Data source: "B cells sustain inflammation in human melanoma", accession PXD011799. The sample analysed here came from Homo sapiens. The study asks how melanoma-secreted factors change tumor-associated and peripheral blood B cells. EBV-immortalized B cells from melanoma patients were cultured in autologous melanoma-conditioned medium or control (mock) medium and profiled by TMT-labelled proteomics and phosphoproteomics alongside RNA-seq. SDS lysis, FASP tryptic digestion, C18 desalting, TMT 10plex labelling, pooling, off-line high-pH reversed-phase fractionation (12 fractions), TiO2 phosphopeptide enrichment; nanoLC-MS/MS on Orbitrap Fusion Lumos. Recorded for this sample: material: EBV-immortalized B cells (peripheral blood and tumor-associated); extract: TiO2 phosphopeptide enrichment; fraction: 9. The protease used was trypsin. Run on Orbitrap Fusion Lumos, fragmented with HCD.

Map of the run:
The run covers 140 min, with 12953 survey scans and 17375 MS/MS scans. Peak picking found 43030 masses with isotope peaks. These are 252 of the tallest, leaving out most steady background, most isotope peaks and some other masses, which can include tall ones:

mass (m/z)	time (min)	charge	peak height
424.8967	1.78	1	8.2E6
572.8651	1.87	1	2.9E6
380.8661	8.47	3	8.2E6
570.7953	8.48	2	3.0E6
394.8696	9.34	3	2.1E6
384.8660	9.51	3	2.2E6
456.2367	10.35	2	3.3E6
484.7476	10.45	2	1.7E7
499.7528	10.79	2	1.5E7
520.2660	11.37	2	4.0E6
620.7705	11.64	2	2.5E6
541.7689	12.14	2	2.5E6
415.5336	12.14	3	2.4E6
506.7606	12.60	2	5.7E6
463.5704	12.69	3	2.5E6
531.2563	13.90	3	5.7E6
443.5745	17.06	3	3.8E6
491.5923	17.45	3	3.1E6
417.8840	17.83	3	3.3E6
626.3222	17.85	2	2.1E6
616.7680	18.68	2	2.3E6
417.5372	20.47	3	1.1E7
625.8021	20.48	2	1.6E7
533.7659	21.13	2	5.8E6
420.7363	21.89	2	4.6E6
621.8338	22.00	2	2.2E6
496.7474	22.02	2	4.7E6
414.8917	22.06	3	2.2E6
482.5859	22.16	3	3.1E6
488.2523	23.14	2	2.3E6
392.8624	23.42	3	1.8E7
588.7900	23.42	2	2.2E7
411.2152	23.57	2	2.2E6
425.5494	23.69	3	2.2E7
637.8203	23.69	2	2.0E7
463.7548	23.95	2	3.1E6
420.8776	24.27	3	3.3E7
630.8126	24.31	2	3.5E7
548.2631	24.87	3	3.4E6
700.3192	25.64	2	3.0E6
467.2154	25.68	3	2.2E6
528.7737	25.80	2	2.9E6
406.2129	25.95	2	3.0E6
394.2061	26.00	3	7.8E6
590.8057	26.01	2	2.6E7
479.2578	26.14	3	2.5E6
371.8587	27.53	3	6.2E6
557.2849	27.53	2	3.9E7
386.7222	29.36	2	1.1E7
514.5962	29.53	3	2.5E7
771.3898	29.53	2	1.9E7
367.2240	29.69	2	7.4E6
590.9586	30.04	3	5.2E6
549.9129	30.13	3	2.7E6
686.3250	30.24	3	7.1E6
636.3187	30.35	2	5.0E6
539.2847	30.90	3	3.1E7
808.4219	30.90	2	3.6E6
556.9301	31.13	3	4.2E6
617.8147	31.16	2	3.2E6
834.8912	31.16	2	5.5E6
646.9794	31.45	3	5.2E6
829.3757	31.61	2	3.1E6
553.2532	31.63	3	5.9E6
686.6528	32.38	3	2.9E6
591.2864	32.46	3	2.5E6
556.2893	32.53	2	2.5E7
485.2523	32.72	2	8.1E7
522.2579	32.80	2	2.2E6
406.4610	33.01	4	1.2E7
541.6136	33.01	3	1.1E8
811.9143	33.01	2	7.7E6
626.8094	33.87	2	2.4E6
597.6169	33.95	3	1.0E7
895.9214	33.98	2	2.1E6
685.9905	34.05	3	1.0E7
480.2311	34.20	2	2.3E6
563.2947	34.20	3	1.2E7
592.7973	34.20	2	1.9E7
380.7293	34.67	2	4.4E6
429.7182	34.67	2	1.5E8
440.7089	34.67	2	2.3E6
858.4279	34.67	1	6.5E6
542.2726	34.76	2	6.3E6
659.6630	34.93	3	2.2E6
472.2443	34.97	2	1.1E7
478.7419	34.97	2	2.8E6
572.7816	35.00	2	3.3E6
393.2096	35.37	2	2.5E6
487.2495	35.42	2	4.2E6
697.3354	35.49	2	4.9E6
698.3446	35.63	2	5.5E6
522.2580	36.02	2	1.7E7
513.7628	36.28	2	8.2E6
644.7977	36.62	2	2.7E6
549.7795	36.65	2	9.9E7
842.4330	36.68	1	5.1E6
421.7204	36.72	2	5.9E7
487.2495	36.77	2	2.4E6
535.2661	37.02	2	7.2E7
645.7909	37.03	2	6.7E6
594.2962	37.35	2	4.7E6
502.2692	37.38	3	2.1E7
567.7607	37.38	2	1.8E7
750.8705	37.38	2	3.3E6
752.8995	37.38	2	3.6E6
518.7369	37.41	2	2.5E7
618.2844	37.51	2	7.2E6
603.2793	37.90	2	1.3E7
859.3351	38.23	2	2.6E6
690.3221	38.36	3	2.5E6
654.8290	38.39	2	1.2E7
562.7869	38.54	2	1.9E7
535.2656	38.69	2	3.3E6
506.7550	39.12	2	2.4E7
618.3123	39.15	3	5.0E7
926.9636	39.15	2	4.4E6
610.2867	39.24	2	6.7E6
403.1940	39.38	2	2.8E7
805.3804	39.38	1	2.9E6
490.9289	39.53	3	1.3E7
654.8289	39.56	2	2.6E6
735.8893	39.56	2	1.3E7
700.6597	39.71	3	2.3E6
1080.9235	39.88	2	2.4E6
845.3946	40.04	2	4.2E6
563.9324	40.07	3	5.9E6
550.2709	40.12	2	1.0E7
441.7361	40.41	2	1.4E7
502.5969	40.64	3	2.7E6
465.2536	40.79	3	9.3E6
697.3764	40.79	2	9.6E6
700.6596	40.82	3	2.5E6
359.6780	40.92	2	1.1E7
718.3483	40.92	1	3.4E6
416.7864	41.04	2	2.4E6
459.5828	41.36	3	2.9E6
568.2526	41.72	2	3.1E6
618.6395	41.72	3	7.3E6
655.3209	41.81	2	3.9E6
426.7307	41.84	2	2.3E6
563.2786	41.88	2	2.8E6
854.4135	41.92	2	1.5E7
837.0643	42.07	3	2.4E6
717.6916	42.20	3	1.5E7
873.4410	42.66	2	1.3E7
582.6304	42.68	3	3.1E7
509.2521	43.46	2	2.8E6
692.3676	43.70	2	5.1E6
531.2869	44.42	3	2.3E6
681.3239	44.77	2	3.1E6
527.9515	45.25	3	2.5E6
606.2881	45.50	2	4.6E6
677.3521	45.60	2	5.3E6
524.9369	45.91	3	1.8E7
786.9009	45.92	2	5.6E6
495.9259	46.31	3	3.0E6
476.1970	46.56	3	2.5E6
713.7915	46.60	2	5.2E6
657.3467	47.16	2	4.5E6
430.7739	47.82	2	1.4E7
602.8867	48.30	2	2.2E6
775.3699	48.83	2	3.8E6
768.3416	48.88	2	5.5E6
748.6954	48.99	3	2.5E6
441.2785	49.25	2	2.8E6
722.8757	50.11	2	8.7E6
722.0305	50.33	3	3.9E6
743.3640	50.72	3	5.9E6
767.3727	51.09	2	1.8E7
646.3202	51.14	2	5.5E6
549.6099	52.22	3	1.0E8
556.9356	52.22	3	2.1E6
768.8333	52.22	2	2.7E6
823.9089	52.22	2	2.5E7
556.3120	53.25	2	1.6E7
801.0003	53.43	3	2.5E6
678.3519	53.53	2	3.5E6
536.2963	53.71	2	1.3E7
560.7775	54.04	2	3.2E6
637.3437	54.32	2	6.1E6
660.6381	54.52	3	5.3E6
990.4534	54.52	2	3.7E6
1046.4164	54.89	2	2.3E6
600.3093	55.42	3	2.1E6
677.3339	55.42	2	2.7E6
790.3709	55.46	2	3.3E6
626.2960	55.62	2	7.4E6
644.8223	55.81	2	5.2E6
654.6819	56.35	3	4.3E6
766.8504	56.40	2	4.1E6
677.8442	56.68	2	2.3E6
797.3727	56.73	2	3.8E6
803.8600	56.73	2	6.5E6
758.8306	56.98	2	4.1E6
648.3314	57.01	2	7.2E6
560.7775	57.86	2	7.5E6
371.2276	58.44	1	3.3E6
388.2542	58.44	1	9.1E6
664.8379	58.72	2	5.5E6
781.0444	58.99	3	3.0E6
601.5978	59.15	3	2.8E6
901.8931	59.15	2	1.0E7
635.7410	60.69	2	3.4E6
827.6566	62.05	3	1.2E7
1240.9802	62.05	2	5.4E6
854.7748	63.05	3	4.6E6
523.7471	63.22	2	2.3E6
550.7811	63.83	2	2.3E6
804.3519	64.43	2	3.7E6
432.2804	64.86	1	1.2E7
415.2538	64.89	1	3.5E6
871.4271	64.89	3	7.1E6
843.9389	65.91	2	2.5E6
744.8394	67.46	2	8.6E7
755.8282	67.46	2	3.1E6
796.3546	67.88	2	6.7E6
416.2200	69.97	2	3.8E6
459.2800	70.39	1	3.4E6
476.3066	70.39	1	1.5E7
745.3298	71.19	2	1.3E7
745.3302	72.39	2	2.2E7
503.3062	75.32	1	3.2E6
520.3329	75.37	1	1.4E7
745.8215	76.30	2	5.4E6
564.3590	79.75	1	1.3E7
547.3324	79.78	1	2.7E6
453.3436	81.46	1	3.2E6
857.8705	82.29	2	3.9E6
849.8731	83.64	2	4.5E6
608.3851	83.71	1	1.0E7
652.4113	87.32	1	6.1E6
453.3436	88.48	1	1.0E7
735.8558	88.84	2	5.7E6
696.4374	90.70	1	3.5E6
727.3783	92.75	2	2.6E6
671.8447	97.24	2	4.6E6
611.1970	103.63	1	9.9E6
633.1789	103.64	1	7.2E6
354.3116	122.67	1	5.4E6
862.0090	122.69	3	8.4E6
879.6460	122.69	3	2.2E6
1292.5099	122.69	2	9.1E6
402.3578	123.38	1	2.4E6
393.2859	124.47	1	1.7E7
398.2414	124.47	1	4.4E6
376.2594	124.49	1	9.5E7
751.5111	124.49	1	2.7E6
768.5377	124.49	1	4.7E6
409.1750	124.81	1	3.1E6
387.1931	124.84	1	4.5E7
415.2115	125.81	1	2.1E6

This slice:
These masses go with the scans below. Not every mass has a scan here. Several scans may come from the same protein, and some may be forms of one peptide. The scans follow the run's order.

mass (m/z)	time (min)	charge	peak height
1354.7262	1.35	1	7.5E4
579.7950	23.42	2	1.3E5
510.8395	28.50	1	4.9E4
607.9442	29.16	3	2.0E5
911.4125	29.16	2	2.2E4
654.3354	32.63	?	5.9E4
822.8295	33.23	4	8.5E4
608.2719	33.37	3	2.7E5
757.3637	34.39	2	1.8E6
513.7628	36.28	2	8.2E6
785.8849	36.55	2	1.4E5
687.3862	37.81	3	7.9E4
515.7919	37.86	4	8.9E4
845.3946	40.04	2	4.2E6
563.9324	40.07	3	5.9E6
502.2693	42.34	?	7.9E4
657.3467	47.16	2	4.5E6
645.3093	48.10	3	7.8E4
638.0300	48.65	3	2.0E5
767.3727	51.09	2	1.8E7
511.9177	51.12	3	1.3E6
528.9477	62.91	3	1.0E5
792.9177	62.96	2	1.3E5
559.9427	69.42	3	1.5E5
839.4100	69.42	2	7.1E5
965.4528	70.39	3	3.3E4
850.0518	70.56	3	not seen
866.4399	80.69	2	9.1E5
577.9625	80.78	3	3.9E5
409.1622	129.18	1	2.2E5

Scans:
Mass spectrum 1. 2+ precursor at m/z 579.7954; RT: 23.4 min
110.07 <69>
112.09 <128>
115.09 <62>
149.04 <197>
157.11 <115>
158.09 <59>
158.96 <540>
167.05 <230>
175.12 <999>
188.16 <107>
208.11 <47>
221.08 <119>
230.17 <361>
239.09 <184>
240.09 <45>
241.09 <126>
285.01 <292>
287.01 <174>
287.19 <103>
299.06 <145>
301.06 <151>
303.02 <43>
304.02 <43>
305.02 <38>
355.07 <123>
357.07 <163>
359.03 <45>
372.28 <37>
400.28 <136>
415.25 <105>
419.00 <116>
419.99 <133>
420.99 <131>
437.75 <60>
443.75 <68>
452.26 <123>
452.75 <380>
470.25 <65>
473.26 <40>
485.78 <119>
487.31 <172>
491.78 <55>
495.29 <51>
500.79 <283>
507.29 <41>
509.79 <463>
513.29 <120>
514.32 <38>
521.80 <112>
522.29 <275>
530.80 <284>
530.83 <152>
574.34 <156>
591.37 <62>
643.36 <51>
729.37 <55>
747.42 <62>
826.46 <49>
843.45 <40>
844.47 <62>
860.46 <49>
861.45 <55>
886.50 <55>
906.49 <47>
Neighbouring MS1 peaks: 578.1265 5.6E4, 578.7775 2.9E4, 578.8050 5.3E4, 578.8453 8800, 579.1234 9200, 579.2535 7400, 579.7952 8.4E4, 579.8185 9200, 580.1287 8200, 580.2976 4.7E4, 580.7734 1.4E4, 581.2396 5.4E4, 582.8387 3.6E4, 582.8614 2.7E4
Leading candidate: [TMT6plex]-GLSSSS[Phospho]RR (0.55) or [TMT6plex]-GLSSS[Phospho]SRR (0.40)
Marked peaks for the leading candidate:
175.12 y1
287.19 b1
400.28 b2
487.31 b3
574.34 b4
157.11 y1-H2O
158.09 y1-NH3
643.36 b5-H2O
886.50 b7-H3PO4
443.75 b7-H3PO4++
372.28 a2
530.80 prec-H3PO4++
112.09 imm(R-NH3)
230.17 tag ion

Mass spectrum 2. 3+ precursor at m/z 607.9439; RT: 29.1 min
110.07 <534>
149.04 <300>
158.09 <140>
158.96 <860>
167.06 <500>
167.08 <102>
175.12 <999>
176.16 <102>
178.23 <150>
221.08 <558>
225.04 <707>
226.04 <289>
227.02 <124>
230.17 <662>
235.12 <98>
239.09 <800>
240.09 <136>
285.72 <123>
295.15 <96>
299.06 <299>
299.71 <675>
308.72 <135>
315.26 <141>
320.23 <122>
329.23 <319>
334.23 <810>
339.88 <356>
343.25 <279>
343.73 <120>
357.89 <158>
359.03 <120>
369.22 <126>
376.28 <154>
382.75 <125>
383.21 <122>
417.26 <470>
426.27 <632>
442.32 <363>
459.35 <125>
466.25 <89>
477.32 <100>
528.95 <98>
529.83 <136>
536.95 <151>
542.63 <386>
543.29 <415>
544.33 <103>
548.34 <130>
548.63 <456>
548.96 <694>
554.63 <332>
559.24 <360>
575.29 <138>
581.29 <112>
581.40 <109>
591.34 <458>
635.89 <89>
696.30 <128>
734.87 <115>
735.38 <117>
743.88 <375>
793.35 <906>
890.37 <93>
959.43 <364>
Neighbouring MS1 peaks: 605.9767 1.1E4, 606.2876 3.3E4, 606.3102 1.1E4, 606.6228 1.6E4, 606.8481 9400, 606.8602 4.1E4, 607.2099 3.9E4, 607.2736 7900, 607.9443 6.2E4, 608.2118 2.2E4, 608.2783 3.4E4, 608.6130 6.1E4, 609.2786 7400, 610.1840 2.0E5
Leading candidate: [TMT6plex]-LVRS[Phospho]PS[Phospho]PHSC[Carbamidomethyl]HR (0.99)
Marked peaks:
175.12 y1
559.24 y4
696.30 y5
793.35 y6
343.25 b1
442.32 b2
299.71 b3++
383.21 b4++
158.09 y1-NH3
295.15 y2-NH3
959.43 y8-H3PO4
581.40 b3-NH3
334.23 b4-H3PO4++
382.75 b5-H3PO4++
466.25 b6-H3PO4++
315.26 a1
575.29 prec-H3PO4+++
110.07 imm(H)
230.17 tag ion

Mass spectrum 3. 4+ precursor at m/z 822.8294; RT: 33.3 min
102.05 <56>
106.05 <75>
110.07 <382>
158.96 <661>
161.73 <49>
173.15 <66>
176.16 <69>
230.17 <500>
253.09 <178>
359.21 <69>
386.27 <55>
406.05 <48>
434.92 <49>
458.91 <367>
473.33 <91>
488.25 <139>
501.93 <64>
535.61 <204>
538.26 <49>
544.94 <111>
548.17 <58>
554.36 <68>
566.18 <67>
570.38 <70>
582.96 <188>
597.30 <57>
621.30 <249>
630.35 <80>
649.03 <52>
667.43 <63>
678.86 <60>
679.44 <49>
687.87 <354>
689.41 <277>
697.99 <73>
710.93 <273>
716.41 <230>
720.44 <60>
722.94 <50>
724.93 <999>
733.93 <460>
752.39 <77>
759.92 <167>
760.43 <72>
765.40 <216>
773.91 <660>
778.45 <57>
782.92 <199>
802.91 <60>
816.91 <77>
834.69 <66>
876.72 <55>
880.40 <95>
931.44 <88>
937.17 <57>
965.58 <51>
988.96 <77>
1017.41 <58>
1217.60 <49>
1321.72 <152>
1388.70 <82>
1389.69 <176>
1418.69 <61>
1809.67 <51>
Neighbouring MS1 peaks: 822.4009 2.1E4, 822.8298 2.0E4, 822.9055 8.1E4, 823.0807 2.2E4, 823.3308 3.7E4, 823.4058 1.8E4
Leading candidate: [TMT6plex]-EEK[TMT6plex]REEDEENDNDNES[Phospho]DHDEADS (0.90)
Marked peaks:
106.05 y1
359.21 b1
488.25 b2
630.35 b6++
687.87 b7++
458.91 b7+++
752.39 b8++
501.93 b8+++
816.91 b9++
544.94 b9+++
582.96 b10+++
931.44 b11++
621.30 b11+++
678.86 b7-H2O++
102.05 imm(E)
110.07 imm(H)
230.17 tag ion

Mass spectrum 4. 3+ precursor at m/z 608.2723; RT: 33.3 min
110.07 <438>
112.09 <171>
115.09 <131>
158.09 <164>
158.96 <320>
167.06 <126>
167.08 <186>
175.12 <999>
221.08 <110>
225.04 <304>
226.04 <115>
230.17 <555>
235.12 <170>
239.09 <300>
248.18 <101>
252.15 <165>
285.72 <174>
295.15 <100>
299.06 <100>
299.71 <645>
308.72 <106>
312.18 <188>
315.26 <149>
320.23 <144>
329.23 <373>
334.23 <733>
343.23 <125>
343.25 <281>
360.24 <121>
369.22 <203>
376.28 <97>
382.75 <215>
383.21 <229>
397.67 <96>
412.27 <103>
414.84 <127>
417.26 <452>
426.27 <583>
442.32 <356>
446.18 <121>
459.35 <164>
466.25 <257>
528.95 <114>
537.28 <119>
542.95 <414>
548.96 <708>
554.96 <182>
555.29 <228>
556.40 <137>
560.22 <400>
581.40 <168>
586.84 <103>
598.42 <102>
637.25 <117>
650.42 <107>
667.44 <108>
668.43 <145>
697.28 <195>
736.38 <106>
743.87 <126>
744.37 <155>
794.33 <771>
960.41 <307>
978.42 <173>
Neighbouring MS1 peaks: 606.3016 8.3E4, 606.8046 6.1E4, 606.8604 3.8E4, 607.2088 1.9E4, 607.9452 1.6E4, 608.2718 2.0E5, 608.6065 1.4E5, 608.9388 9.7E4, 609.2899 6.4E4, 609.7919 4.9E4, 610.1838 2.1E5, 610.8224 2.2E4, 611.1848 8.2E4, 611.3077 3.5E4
Leading candidate: [TMT6plex]-LVRS[Phospho]PS[Phospho]PHSC[Carbamidomethyl]HR at M+1 (0.40) or [TMT6plex]-LVRS[Phospho]PSPHS[Phospho]C[Carbamidomethyl]HR at M+1 (0.30) or [TMT6plex]-LVRSPS[Phospho]PHS[Phospho]C[Carbamidomethyl]HR at M+1 (0.05) or anything else (0.25)
Marked peaks for the leading candidate:
175.12 y1
312.18 y2
343.25 b1
442.32 b2
598.42 b3
299.71 b3++
383.21 b4++
158.09 y1-NH3
295.15 y2-NH3
581.40 b3-NH3
667.44 b4-H3PO4
334.23 b4-H3PO4++
382.75 b5-H3PO4++
466.25 b6-H3PO4++
315.26 a1
110.07 imm(H)
112.09 imm(R-NH3)
230.17 tag ion

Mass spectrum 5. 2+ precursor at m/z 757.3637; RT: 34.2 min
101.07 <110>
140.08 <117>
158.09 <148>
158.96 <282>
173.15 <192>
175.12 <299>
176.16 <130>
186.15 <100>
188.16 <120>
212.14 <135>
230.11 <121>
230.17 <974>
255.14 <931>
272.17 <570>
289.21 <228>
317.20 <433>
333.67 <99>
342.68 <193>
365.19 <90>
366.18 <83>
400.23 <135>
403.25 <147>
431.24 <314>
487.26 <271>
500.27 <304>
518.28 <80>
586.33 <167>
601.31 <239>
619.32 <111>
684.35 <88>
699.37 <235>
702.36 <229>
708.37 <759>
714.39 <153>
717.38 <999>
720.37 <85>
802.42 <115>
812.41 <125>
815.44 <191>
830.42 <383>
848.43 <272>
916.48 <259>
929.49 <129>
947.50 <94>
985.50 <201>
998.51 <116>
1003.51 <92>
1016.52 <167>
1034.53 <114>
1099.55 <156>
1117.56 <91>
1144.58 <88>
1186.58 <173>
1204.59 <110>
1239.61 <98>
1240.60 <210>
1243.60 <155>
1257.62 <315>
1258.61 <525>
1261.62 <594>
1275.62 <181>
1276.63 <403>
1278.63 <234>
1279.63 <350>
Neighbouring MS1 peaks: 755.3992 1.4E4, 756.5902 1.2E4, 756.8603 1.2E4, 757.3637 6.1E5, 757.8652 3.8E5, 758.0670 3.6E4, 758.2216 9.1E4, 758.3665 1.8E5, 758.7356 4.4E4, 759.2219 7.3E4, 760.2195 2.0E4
Leading candidate: [TMT6plex]-SNS[Phospho]TTQVSQPR (0.45) or [TMT6plex]-SNSTT[Phospho]QVSQPR (0.30) or [TMT6plex]-SNST[Phospho]TQVSQPR (0.20) or [TMT6plex]-SNSTTQVS[Phospho]QPR (0.05)
Marked peaks for the leading candidate:
175.12 y1
272.17 y2
400.23 y3
487.26 y4
586.33 y5
714.39 y6
815.44 y7
916.48 y8
317.20 b1
431.24 b2
158.09 y1-NH3
255.14 y2-NH3
985.50 y9-H3PO4
1099.55 y10-H3PO4
500.27 b3-H3PO4
601.31 b4-H3PO4
702.36 b5-H3PO4
830.42 b6-H3PO4
929.49 b7-H3PO4
1016.52 b8-H3PO4
1144.58 b9-H3PO4
289.21 a1
403.25 a2
708.37 prec-H3PO4++
230.11 int(TQ)
101.07 imm(Q)
230.17 tag ion

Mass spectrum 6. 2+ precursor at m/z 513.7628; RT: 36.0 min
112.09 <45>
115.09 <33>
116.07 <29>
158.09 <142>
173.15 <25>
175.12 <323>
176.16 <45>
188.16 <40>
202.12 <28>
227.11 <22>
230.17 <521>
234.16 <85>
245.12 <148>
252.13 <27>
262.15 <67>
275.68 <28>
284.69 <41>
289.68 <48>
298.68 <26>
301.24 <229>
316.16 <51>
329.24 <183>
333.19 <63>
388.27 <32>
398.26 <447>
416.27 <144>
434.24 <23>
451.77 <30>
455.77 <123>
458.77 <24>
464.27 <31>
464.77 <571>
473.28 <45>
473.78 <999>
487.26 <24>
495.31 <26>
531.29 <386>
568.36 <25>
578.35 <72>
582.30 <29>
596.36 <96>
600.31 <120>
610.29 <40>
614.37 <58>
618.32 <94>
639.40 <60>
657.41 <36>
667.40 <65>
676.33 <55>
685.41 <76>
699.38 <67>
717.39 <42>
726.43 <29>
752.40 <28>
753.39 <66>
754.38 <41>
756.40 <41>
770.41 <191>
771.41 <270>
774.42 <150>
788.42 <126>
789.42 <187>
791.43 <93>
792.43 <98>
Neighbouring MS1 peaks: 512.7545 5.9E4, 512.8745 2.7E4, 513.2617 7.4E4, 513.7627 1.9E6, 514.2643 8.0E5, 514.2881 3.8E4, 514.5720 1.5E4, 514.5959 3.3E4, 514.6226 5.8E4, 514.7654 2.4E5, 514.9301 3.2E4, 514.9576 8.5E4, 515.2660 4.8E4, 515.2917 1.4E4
Leading candidate: [TMT6plex]-VS[Phospho]PTASR (0.99)
Marked peaks:
175.12 y1
262.15 y2
333.19 y3
434.24 y4
531.29 y5
329.24 b1
158.09 y1-NH3
245.12 y2-NH3
316.16 y3-NH3
600.31 y6-H3PO4
398.26 b2-H3PO4
495.31 b3-H3PO4
596.36 b4-H3PO4
676.33 b4-H2O
667.40 b5-H3PO4
301.24 a1
464.77 prec-H3PO4++
112.09 imm(R-NH3)
230.17 tag ion

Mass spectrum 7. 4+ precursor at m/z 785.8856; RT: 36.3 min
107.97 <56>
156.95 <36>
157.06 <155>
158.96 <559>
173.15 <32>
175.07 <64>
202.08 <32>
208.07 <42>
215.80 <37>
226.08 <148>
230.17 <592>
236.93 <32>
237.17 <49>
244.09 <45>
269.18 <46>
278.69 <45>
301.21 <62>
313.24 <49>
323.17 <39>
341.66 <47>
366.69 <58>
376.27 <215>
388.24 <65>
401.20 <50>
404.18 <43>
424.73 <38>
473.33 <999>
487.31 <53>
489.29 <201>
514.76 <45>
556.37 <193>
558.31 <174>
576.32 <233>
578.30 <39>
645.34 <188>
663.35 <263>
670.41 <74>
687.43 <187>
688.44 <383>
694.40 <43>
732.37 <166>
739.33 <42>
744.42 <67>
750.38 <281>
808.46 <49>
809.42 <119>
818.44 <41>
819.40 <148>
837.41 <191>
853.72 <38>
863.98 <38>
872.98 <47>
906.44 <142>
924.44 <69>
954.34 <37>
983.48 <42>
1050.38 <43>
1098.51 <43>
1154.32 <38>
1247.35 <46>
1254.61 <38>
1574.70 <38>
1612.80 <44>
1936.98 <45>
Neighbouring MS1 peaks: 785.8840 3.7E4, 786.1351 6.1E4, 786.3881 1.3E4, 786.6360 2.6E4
Leading candidate: [TMT6plex]-ASTSSSSSSSSNQQTEK[TMT6plex]ETNT[Phospho]PK[TMT6plex] (0.99)
Marked peaks:
376.27 y1
473.33 y2
237.17 y2++
301.21 b1
388.24 b2
489.29 b3
576.32 b4
663.35 b5
750.38 b6
837.41 b7
924.44 b8
1098.51 b10
556.37 y3-H3PO4
278.69 y3-H3PO4++
670.41 y4-H3PO4
744.42 y9-H3PO4++
808.46 y10-H3PO4++
558.31 b4-H2O
645.34 b5-H2O
732.37 b6-H2O
819.40 b7-H2O
906.44 b8-H2O
809.42 a7
157.06 int(SS-H2O)
175.07 int(SS)
202.08 int(SN)
487.31 int(EK[TMT6plex])
230.17 tag ion

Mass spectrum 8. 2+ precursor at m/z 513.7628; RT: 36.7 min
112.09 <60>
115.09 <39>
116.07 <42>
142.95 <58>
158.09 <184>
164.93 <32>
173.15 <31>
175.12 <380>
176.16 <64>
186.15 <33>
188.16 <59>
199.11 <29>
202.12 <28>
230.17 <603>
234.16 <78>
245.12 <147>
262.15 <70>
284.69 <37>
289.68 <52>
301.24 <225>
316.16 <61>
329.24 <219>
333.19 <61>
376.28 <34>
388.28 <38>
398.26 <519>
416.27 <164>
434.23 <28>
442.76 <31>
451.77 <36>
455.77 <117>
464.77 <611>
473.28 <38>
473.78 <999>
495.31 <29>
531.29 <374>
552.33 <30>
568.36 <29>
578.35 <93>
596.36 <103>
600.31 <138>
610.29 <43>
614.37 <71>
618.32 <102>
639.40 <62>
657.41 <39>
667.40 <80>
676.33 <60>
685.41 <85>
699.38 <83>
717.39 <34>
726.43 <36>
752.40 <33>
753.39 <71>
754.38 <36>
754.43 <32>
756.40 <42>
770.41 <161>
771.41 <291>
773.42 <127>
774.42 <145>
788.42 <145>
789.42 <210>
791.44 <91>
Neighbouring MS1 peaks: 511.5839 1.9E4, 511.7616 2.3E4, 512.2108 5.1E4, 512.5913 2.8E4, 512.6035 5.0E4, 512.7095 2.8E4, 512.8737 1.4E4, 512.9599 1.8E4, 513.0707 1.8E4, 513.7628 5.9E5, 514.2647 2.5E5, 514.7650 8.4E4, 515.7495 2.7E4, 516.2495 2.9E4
Same precursor as scan 6. Recurring here: that scan's b1, y1, y2, y3, y4 and y5.
Leading candidate: [TMT6plex]-VS[Phospho]PTASR (0.99)
Marked peaks:
175.12 y1
262.15 y2
333.19 y3
434.23 y4
531.29 y5
329.24 b1
158.09 y1-NH3
245.12 y2-NH3
316.16 y3-NH3
600.31 y6-H3PO4
398.26 b2-H3PO4
495.31 b3-H3PO4
596.36 b4-H3PO4
676.33 b4-H2O
667.40 b5-H3PO4
754.43 b6-H3PO4
301.24 a1
464.77 prec-H3PO4++
199.11 int(PT)
112.09 imm(R-NH3)
230.17 tag ion

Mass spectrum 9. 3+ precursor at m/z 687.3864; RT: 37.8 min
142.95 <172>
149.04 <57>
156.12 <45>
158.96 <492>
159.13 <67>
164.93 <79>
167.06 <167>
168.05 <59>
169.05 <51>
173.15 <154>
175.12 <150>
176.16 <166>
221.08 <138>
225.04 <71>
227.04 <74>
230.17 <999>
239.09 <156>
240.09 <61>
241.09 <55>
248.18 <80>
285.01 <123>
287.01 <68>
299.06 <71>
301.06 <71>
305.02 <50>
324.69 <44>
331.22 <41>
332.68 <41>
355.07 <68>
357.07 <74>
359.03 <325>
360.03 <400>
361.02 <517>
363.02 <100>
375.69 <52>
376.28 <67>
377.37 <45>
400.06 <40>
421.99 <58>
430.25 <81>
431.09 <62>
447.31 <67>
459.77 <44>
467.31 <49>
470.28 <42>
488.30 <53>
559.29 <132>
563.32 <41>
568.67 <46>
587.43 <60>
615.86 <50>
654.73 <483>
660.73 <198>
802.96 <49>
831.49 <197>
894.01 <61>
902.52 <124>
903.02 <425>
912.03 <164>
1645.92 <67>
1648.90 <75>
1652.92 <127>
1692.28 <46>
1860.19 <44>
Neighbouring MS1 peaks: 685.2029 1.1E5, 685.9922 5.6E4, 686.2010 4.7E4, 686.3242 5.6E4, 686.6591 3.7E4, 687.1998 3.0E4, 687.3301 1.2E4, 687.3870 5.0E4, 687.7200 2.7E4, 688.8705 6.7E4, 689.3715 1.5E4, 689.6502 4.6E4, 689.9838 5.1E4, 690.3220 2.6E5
Leading candidate: [TMT6plex]-K[TMT6plex]EDS[Phospho]EK[TMT6plex]EAK[TMT6plex] (0.90)
Marked peaks:
376.28 y1
447.31 y2
467.31 y4++
587.43 b1
831.49 b3
654.73 prec-H3PO4+++
230.17 tag ion

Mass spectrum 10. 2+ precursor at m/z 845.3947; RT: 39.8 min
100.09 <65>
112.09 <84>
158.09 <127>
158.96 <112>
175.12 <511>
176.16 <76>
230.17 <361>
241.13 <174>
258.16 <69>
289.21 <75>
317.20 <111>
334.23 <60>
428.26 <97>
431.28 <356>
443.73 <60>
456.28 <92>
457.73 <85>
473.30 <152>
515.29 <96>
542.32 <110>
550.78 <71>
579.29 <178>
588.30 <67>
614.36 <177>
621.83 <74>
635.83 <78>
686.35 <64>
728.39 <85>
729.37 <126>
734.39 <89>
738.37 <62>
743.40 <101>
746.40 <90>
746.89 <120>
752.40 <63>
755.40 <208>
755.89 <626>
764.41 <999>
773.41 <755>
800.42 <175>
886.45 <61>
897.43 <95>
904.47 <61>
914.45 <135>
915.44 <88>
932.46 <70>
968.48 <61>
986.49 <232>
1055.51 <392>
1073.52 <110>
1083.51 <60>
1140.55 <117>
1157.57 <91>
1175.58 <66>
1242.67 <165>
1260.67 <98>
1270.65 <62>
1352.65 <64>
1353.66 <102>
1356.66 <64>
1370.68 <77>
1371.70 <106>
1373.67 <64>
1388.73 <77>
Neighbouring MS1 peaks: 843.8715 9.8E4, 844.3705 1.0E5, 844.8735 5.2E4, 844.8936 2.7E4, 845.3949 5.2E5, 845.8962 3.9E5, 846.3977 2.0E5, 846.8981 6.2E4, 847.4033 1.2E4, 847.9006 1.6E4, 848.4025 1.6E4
Leading candidate: [TMT6plex]-SRSGEGEVS[Phospho]GLM[Oxidation]R (0.80) or [TMT6plex]-SRS[Phospho]GEGEVSGLM[Oxidation]R (0.15)
Marked peaks for the leading candidate:
175.12 y1
317.20 b1
473.30 b2
746.40 b5
932.46 b7
158.09 y1-NH3
258.16 y2-CH4SO
428.26 y4-CH4SO
456.28 b2-NH3
542.32 b3-H2O
728.39 b5-H2O
729.37 b5-NH3
914.45 b7-H2O
915.44 b7-NH3
457.73 b7-H2O++
550.78 b9-H3PO4++
1157.57 b10-H3PO4
579.29 b10-H3PO4++
1270.65 b11-H3PO4
635.83 b11-H3PO4++
289.21 a1
904.47 a7
112.09 imm(R-NH3)
230.17 tag ion

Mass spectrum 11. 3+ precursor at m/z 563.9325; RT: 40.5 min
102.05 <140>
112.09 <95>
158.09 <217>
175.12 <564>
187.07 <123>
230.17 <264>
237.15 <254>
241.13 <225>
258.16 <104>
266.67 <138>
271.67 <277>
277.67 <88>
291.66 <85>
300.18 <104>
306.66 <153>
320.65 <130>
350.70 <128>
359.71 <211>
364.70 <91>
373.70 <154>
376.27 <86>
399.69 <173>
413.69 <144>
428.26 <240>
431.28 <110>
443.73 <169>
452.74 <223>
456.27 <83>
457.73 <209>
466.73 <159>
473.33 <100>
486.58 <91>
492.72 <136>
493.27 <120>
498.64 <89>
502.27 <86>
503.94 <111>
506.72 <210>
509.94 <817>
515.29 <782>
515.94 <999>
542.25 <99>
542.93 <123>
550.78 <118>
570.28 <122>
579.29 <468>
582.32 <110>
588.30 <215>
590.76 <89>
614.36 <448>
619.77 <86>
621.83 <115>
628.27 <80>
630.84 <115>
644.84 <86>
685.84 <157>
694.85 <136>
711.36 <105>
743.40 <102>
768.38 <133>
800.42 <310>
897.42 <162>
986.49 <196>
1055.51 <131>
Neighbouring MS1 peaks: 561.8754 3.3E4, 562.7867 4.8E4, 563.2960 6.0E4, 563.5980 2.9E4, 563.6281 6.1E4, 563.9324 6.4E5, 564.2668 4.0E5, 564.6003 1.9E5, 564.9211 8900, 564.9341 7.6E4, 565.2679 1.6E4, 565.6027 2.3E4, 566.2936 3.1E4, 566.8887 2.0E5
Leading candidate: [TMT6plex]-SRS[Phospho]GEGEVSGLM[Oxidation]R (0.98)
Marked peaks:
175.12 y1
579.29 y5
237.15 b2++
320.65 b3++
413.69 b5++
506.72 b7++
628.27 b10++
158.09 y1-NH3
258.16 y2-CH4SO
428.26 y4-CH4SO
515.29 y5-CH4SO
614.36 y6-CH4SO
743.40 y7-CH4SO
800.42 y8-CH4SO
986.49 y10-CH4SO
456.27 b2-NH3
271.67 b3-H3PO4++
300.18 b4-H3PO4++
364.70 b5-H3PO4++
457.73 b7-H3PO4++
550.78 b9-H3PO4++
590.76 b9-H2O++
102.05 imm(E)
112.09 imm(R-NH3)
230.17 tag ion

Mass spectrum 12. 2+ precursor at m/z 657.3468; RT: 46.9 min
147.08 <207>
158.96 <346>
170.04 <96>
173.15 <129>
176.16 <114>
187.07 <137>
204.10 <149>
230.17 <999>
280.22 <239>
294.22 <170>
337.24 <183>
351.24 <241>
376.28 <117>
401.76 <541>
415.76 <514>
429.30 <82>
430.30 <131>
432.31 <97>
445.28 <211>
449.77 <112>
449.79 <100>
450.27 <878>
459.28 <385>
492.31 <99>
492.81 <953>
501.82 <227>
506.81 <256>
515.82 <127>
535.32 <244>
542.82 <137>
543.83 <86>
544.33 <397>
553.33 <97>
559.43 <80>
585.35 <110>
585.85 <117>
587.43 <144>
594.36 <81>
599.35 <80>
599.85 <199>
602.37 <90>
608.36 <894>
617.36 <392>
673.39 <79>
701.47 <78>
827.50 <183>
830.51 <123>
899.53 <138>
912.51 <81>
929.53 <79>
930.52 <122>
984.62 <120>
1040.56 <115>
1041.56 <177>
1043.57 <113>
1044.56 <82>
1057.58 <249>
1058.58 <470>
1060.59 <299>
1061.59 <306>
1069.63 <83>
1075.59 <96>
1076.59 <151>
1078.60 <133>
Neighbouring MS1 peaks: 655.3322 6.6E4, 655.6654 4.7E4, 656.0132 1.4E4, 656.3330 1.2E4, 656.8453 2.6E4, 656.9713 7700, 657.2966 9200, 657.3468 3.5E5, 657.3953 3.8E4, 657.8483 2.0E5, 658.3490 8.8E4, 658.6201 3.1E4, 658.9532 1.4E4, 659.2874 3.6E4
Leading candidate: [TMT6plex]-K[TMT6plex]NES[Phospho]LGQ (0.99)
Marked peaks:
147.08 y1
204.10 y2
587.43 b1
701.47 b2
830.51 b3
187.07 y2-NH3
899.53 b4-H3PO4
450.27 b4-H3PO4++
506.81 b5-H3PO4++
1069.63 b6-H3PO4
535.32 b6-H3PO4++
559.43 a1
608.36 prec-H3PO4++
230.17 tag ion

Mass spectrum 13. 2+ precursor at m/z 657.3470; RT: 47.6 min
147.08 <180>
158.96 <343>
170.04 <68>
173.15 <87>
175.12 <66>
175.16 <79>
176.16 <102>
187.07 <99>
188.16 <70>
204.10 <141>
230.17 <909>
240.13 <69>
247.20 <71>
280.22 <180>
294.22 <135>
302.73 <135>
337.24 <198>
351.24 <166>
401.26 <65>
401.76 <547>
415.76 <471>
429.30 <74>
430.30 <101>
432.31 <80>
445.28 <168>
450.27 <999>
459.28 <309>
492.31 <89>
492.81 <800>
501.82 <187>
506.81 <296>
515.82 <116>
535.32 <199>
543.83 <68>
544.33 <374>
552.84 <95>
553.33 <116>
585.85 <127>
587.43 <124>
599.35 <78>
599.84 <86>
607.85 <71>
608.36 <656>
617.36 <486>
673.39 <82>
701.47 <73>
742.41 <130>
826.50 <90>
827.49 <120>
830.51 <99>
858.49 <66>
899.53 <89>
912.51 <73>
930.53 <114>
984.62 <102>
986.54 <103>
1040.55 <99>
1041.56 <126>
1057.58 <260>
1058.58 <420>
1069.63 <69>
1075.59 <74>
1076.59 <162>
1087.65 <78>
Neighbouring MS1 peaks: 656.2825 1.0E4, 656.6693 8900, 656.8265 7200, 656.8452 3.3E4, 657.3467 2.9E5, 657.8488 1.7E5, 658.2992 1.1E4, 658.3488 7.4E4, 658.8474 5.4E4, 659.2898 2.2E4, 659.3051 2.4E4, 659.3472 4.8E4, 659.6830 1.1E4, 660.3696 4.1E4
Same precursor as scan 12. Recurring here: that scan's b1, b2, b3, y1 and y2.
Leading candidate: [TMT6plex]-K[TMT6plex]NES[Phospho]LGQ (0.99)
Marked peaks:
147.08 y1
204.10 y2
587.43 b1
701.47 b2
830.51 b3
187.07 y2-NH3
899.53 b4-H3PO4
450.27 b4-H3PO4++
506.81 b5-H3PO4++
1069.63 b6-H3PO4
535.32 b6-H3PO4++
608.36 prec-H3PO4++
230.17 tag ion

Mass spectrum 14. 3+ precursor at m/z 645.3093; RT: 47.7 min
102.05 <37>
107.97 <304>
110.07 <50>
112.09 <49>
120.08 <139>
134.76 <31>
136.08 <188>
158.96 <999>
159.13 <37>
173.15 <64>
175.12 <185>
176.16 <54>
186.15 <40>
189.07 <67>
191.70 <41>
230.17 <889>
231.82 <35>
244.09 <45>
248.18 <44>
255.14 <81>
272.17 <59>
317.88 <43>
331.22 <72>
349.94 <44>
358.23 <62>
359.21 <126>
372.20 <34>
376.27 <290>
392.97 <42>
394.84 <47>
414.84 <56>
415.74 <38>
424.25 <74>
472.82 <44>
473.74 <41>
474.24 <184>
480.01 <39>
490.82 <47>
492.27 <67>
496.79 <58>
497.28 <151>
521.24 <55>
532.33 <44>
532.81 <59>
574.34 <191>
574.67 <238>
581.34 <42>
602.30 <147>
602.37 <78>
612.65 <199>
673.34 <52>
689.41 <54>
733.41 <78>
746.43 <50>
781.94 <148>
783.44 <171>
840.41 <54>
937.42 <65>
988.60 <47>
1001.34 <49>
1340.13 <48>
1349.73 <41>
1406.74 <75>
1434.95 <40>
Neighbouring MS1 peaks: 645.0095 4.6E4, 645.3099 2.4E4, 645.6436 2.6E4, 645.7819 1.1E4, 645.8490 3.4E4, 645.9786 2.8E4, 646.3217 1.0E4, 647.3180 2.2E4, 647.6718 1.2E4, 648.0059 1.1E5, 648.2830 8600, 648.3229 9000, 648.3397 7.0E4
Leading candidate: [TMT6plex]-EDQFNGS[Phospho]PPRPQPR (0.99)
Marked peaks:
175.12 y1
272.17 y2
497.28 y4
424.25 y7++
359.21 b1
474.24 b2
602.30 b3
255.14 y2-NH3
733.41 y6-NH3
415.74 y7-NH3++
331.22 a1
612.65 prec-H3PO4+++
102.05 imm(E)
112.09 imm(R-NH3)
120.08 imm(F)
230.17 tag ion

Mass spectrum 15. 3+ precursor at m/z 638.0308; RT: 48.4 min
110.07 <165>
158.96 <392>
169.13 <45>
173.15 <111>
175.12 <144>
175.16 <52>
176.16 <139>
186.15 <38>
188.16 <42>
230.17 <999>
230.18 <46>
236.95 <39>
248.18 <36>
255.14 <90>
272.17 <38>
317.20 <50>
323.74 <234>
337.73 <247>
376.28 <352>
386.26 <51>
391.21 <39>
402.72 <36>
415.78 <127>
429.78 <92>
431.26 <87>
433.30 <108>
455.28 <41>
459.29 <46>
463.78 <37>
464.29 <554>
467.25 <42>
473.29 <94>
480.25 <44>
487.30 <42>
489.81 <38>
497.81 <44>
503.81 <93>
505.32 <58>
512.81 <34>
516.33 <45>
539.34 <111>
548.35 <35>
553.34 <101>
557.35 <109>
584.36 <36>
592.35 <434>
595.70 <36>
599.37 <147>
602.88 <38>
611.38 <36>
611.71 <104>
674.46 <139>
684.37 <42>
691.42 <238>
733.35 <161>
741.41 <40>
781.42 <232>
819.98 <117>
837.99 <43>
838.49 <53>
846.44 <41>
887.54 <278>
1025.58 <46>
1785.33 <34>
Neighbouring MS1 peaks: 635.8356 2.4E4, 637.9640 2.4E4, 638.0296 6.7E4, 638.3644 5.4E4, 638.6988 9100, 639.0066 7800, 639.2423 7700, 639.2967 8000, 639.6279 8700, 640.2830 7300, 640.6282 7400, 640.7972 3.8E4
Leading candidate: [TMT6plex]-SK[TMT6plex]PSS[Phospho]PVVSEK[TMT6plex] (0.98)
Marked peaks:
376.28 y1
505.32 y2
592.35 y3
691.42 y4
887.54 y6
317.20 b1
674.46 b2
337.73 b2++
386.26 b3++
429.78 b4++
487.30 y2-H2O
464.29 b5-H3PO4++
512.81 b6-H3PO4++
230.17 tag ion

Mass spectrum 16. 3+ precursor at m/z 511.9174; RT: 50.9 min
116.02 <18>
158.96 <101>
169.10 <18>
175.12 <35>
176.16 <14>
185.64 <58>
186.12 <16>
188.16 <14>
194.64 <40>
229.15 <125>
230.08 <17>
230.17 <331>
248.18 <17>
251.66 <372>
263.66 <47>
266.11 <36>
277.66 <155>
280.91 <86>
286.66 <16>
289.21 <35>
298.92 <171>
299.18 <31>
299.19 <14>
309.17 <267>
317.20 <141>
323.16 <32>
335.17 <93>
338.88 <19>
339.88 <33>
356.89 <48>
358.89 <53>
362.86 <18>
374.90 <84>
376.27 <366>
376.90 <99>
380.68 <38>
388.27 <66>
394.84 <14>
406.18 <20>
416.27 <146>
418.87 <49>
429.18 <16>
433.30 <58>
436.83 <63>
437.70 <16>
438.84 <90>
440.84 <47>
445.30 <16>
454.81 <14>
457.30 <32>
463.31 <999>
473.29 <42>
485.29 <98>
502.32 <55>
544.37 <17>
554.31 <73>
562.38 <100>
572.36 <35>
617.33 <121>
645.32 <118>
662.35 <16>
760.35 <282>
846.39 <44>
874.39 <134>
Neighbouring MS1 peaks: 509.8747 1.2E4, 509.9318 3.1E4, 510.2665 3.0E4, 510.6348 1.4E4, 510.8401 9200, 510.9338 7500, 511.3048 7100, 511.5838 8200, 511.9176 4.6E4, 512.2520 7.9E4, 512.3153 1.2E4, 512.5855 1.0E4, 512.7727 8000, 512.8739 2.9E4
Leading candidate: [TMT6plex]-SVS[Phospho]C[Carbamidomethyl]DNVSK[TMT6plex] (0.99)
Marked peaks:
376.27 y1
463.31 y2
562.38 y3
317.20 b1
416.27 b2
445.30 y2-H2O
544.37 y3-H2O
485.29 b3-H3PO4
645.32 b4-H3PO4
760.35 b5-H3PO4
874.39 b6-H3PO4
289.21 a1
388.27 a2
230.08 int(DN)
230.17 tag ion

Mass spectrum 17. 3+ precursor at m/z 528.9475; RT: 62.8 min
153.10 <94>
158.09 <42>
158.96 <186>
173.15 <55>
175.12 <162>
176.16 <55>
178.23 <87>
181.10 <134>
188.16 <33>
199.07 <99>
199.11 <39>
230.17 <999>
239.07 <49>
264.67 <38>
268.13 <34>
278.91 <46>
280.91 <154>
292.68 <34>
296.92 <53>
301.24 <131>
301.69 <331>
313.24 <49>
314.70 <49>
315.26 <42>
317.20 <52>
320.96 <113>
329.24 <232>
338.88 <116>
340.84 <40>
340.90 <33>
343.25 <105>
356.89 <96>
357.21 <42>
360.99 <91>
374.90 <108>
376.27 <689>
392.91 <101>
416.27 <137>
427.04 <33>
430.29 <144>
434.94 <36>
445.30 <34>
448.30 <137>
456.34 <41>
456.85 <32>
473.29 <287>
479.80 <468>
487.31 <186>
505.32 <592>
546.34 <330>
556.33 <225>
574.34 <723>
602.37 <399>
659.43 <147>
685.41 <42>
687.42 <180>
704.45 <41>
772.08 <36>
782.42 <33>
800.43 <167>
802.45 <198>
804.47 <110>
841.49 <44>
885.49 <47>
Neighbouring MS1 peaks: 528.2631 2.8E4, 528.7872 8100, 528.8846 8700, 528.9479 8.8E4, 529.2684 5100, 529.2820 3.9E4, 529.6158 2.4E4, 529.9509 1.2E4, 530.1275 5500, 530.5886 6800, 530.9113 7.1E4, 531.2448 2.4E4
Leading candidate: [TMT6plex]-VSGTLDT[Phospho]PEK[TMT6plex] (0.99)
Marked peaks:
376.27 y1
505.32 y2
602.37 y3
301.69 y3++
329.24 b1
416.27 b2
473.29 b3
574.34 b4
687.42 b5
802.45 b6
487.31 y2-H2O
292.68 y3-H2O++
685.41 y4-H3PO4
800.43 y5-H3PO4
556.33 b4-H2O
885.49 b7-H3PO4
301.24 a1
445.30 a3
546.34 a4
659.43 a5
230.17 tag ion

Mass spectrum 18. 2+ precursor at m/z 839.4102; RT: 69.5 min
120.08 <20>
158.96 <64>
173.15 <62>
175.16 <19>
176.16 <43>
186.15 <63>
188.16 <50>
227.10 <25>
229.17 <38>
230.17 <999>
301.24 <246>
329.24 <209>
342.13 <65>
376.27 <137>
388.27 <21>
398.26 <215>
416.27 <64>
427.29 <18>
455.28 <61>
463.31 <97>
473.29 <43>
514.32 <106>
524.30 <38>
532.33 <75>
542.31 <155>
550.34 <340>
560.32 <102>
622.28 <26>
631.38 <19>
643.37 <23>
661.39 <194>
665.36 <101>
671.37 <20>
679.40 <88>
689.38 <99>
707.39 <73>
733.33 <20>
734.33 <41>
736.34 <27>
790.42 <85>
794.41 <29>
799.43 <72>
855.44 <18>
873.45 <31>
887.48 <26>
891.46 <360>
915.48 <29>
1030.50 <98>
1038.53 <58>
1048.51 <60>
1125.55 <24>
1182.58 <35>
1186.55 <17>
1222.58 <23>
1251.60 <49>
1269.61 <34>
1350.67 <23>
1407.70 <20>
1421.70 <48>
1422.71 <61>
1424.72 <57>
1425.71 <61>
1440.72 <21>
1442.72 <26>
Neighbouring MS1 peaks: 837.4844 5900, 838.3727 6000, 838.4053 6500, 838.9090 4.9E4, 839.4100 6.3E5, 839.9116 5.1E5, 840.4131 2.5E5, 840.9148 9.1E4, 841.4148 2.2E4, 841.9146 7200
Leading candidate: [TMT6plex]-VS[Phospho]GSFPEDSSK[TMT6plex] (0.85) or [TMT6plex]-VSGS[Phospho]FPEDSSK[TMT6plex] (0.15)
Marked peaks for the leading candidate:
376.27 y1
463.31 y2
550.34 y3
665.36 y4
794.41 y5
891.46 y6
1038.53 y7
1125.55 y8
1182.58 y9
329.24 b1
532.33 y3-H2O
873.45 y6-H2O
1251.60 y10-H3PO4
398.26 b2-H3PO4
455.28 b3-H3PO4
542.31 b4-H3PO4
622.28 b4-H2O
689.38 b5-H3PO4
915.48 b7-H3PO4
1030.50 b8-H3PO4
301.24 a1
790.42 prec-H3PO4++
227.10 int(PE)
342.13 int(PED)
120.08 imm(F)
230.17 tag ion

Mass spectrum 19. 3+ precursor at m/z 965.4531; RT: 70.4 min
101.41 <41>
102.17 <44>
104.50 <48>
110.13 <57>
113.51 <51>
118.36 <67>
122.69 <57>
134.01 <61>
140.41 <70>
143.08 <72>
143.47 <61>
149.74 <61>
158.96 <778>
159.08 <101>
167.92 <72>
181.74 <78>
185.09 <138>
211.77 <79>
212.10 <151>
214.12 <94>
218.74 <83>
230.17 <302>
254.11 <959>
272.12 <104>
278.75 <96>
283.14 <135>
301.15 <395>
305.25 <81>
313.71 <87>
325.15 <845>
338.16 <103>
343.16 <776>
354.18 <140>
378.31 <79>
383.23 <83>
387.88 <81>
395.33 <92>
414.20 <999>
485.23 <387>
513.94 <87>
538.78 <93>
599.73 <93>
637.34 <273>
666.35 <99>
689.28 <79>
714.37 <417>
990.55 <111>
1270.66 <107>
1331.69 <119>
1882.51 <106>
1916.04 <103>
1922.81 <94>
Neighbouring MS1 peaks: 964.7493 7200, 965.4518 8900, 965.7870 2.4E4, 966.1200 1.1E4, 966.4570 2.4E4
Leading candidate: [Acetyl]-AASAAAASAAAASAASGS[Phospho]PGPGEGSAGGEK[TMT6plex]R (0.55) or [Acetyl]-AASAAAASAAAASAAS[Phospho]GSPGPGEGSAGGEK[TMT6plex]R (0.15) or [Acetyl]-AASAAAASAAAAS[Phospho]AASGSPGPGEGSAGGEK[TMT6plex]R (0.10) or [Acetyl]-AASAAAAS[Phospho]AAAASAASGSPGPGEGSAGGEK[TMT6plex]R (0.10)
Marked peaks for the leading candidate:
990.55 y8
637.34 y11++
714.37 y13++
185.09 b2
272.12 b3
343.16 b4
414.20 b5
485.23 b6
254.11 b3-H2O
325.15 b4-H2O
143.08 int(AA)
159.08 int(AS)
212.10 int(GPG)
214.12 int(AAA)
301.15 int(ASAA)
230.17 tag ion

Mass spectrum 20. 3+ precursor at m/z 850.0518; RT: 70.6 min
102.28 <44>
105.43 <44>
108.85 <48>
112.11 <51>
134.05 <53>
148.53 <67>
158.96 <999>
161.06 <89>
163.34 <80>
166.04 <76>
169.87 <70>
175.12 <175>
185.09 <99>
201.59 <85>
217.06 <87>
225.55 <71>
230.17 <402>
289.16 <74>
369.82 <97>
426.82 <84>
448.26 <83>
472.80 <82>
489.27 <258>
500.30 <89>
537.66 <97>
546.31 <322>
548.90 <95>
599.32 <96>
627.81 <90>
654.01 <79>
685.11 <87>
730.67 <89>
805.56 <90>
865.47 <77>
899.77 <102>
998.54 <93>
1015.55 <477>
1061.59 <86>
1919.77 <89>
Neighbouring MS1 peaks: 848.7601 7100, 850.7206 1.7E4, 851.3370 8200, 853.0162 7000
Leading candidate: [TMT6plex]-TSQLNDS[Phospho]SEM[Oxidation]DPSTQISLNR (0.55) or [TMT6plex]-TSQLNDSS[Phospho]EM[Oxidation]DPSTQISLNR (0.30) or anything else (0.15)
Marked peaks for the leading candidate:
175.12 y1
289.16 y2
489.27 y4
1015.55 y9
546.31 b3
998.54 y9-NH3
230.17 tag ion

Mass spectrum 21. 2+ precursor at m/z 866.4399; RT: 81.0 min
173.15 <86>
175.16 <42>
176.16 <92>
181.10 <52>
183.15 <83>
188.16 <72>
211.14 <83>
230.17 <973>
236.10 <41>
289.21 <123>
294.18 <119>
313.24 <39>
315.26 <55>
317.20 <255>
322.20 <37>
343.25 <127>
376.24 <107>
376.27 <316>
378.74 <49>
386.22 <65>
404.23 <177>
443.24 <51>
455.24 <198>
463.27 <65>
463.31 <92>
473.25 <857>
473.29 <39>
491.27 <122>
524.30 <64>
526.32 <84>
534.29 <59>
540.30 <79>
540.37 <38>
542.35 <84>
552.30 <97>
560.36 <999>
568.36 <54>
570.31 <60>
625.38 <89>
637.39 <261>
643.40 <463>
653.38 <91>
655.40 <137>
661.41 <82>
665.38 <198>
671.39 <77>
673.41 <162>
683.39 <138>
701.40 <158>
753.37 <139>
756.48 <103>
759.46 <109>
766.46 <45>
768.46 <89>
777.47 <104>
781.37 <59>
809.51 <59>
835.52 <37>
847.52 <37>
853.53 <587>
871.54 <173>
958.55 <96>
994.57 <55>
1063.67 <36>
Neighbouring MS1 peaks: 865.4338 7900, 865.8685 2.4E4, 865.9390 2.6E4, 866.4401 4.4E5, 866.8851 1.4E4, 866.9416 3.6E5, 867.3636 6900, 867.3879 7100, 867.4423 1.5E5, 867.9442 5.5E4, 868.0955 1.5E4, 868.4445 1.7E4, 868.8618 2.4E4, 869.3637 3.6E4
Leading candidate: [TMT6plex]-SSS[Phospho]PIPLT[Phospho]PSK[TMT6plex] (0.98)
Marked peaks:
376.27 y1
463.31 y2
560.36 y3
317.20 b1
404.23 b2
781.37 b5
542.35 y3-H2O
643.40 y4-H3PO4
756.48 y5-H3PO4
378.74 y5-H3PO4++
853.53 y6-H3PO4
1063.67 y8-H3PO4
386.22 b2-H2O
473.25 b3-H3PO4
570.31 b4-H3PO4
683.39 b5-H3PO4
289.21 a1
376.24 a2
753.37 a5
183.15 int(PI-CO)
211.14 int(PI)
230.17 tag ion

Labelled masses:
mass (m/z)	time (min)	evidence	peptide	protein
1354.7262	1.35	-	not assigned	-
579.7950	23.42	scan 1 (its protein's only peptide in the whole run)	[TMT6plex]-GLSSSS[Phospho]RR (site uncertain)	BIN2 (rests on one peptide)
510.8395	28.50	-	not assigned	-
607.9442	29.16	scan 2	[TMT6plex]-LVRS[Phospho]PS[Phospho]PHSC[Carbamidomethyl]HR	TNFAIP3
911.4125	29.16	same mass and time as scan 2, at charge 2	[TMT6plex]-LVRS[Phospho]PS[Phospho]PHSC[Carbamidomethyl]HR	TNFAIP3
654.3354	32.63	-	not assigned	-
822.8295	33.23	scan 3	[TMT6plex]-EEK[TMT6plex]REEDEENDNDNES[Phospho]DHDEADS	CHRAC1
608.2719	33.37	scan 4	[TMT6plex]-LVRS[Phospho]PS[Phospho]PHSC[Carbamidomethyl]HR at M+1 (only a guess)	TNFAIP3, if the peptide is right
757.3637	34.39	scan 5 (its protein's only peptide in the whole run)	[TMT6plex]-SNS[Phospho]TTQVSQPR (site uncertain)	CEP131 (rests on one peptide)
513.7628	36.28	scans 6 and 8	[TMT6plex]-VS[Phospho]PTASR	TNFAIP3
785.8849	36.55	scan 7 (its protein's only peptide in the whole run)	[TMT6plex]-ASTSSSSSSSSNQQTEK[TMT6plex]ETNT[Phospho]PK[TMT6plex]	UBE2E1 (rests on one peptide)
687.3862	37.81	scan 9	[TMT6plex]-K[TMT6plex]EDS[Phospho]EK[TMT6plex]EAK[TMT6plex]	SRRT
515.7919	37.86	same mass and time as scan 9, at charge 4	[TMT6plex]-K[TMT6plex]EDS[Phospho]EK[TMT6plex]EAK[TMT6plex]	SRRT
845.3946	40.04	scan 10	[TMT6plex]-SRSGEGEVS[Phospho]GLM[Oxidation]R (site uncertain)	TRIM28
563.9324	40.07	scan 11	[TMT6plex]-SRS[Phospho]GEGEVSGLM[Oxidation]R	TRIM28
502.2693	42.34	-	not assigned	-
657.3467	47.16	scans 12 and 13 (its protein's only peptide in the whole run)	[TMT6plex]-K[TMT6plex]NES[Phospho]LGQ	EMB (rests on one peptide)
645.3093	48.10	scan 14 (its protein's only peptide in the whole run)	[TMT6plex]-EDQFNGS[Phospho]PPRPQPR	VIRMA (rests on one peptide)
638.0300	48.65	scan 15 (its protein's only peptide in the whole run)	[TMT6plex]-SK[TMT6plex]PSS[Phospho]PVVSEK[TMT6plex]	SASH3 (rests on one peptide)
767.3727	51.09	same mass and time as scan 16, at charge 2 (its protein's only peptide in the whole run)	[TMT6plex]-SVS[Phospho]C[Carbamidomethyl]DNVSK[TMT6plex]	INTS12 (rests on one peptide)
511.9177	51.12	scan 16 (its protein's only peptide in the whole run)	[TMT6plex]-SVS[Phospho]C[Carbamidomethyl]DNVSK[TMT6plex]	INTS12 (rests on one peptide)
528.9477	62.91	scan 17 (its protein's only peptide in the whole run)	[TMT6plex]-VSGTLDT[Phospho]PEK[TMT6plex]	NIFK (rests on one peptide)
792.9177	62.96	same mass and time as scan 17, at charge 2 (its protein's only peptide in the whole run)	[TMT6plex]-VSGTLDT[Phospho]PEK[TMT6plex]	NIFK (rests on one peptide)
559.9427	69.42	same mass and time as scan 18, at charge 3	[TMT6plex]-VS[Phospho]GSFPEDSSK[TMT6plex] (site uncertain)	STX7
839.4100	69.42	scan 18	[TMT6plex]-VS[Phospho]GSFPEDSSK[TMT6plex] (site uncertain)	STX7
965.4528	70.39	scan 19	[Acetyl]-AASAAAASAAAASAASGS[Phospho]PGPGEGSAGGEK[TMT6plex]R (site uncertain)	TRIM28
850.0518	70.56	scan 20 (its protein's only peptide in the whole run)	[TMT6plex]-TSQLNDS[Phospho]SEM[Oxidation]DPSTQISLNR (site uncertain)	TBC1D31 (rests on one peptide)
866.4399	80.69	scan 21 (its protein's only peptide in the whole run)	[TMT6plex]-SSS[Phospho]PIPLT[Phospho]PSK[TMT6plex]	MSL3 (rests on one peptide)
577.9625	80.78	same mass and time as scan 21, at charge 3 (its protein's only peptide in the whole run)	[TMT6plex]-SSS[Phospho]PIPLT[Phospho]PSK[TMT6plex]	MSL3 (rests on one peptide)
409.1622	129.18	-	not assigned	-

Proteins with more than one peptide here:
- Scans 2, 6 and 8: 2 peptides of Tumor necrosis factor alpha-induced protein 3 (TNFAIP3, P21580). These scans cover residues 570-581 and 644-650 of its 790 residues. Scan 4 may belong here too.
- Scans 10, 11 and 19: 2 peptides of Transcription intermediary factor 1-beta (TRIM28, Q13263). These scans cover residues 2-32 and 471-483 of its 835 residues.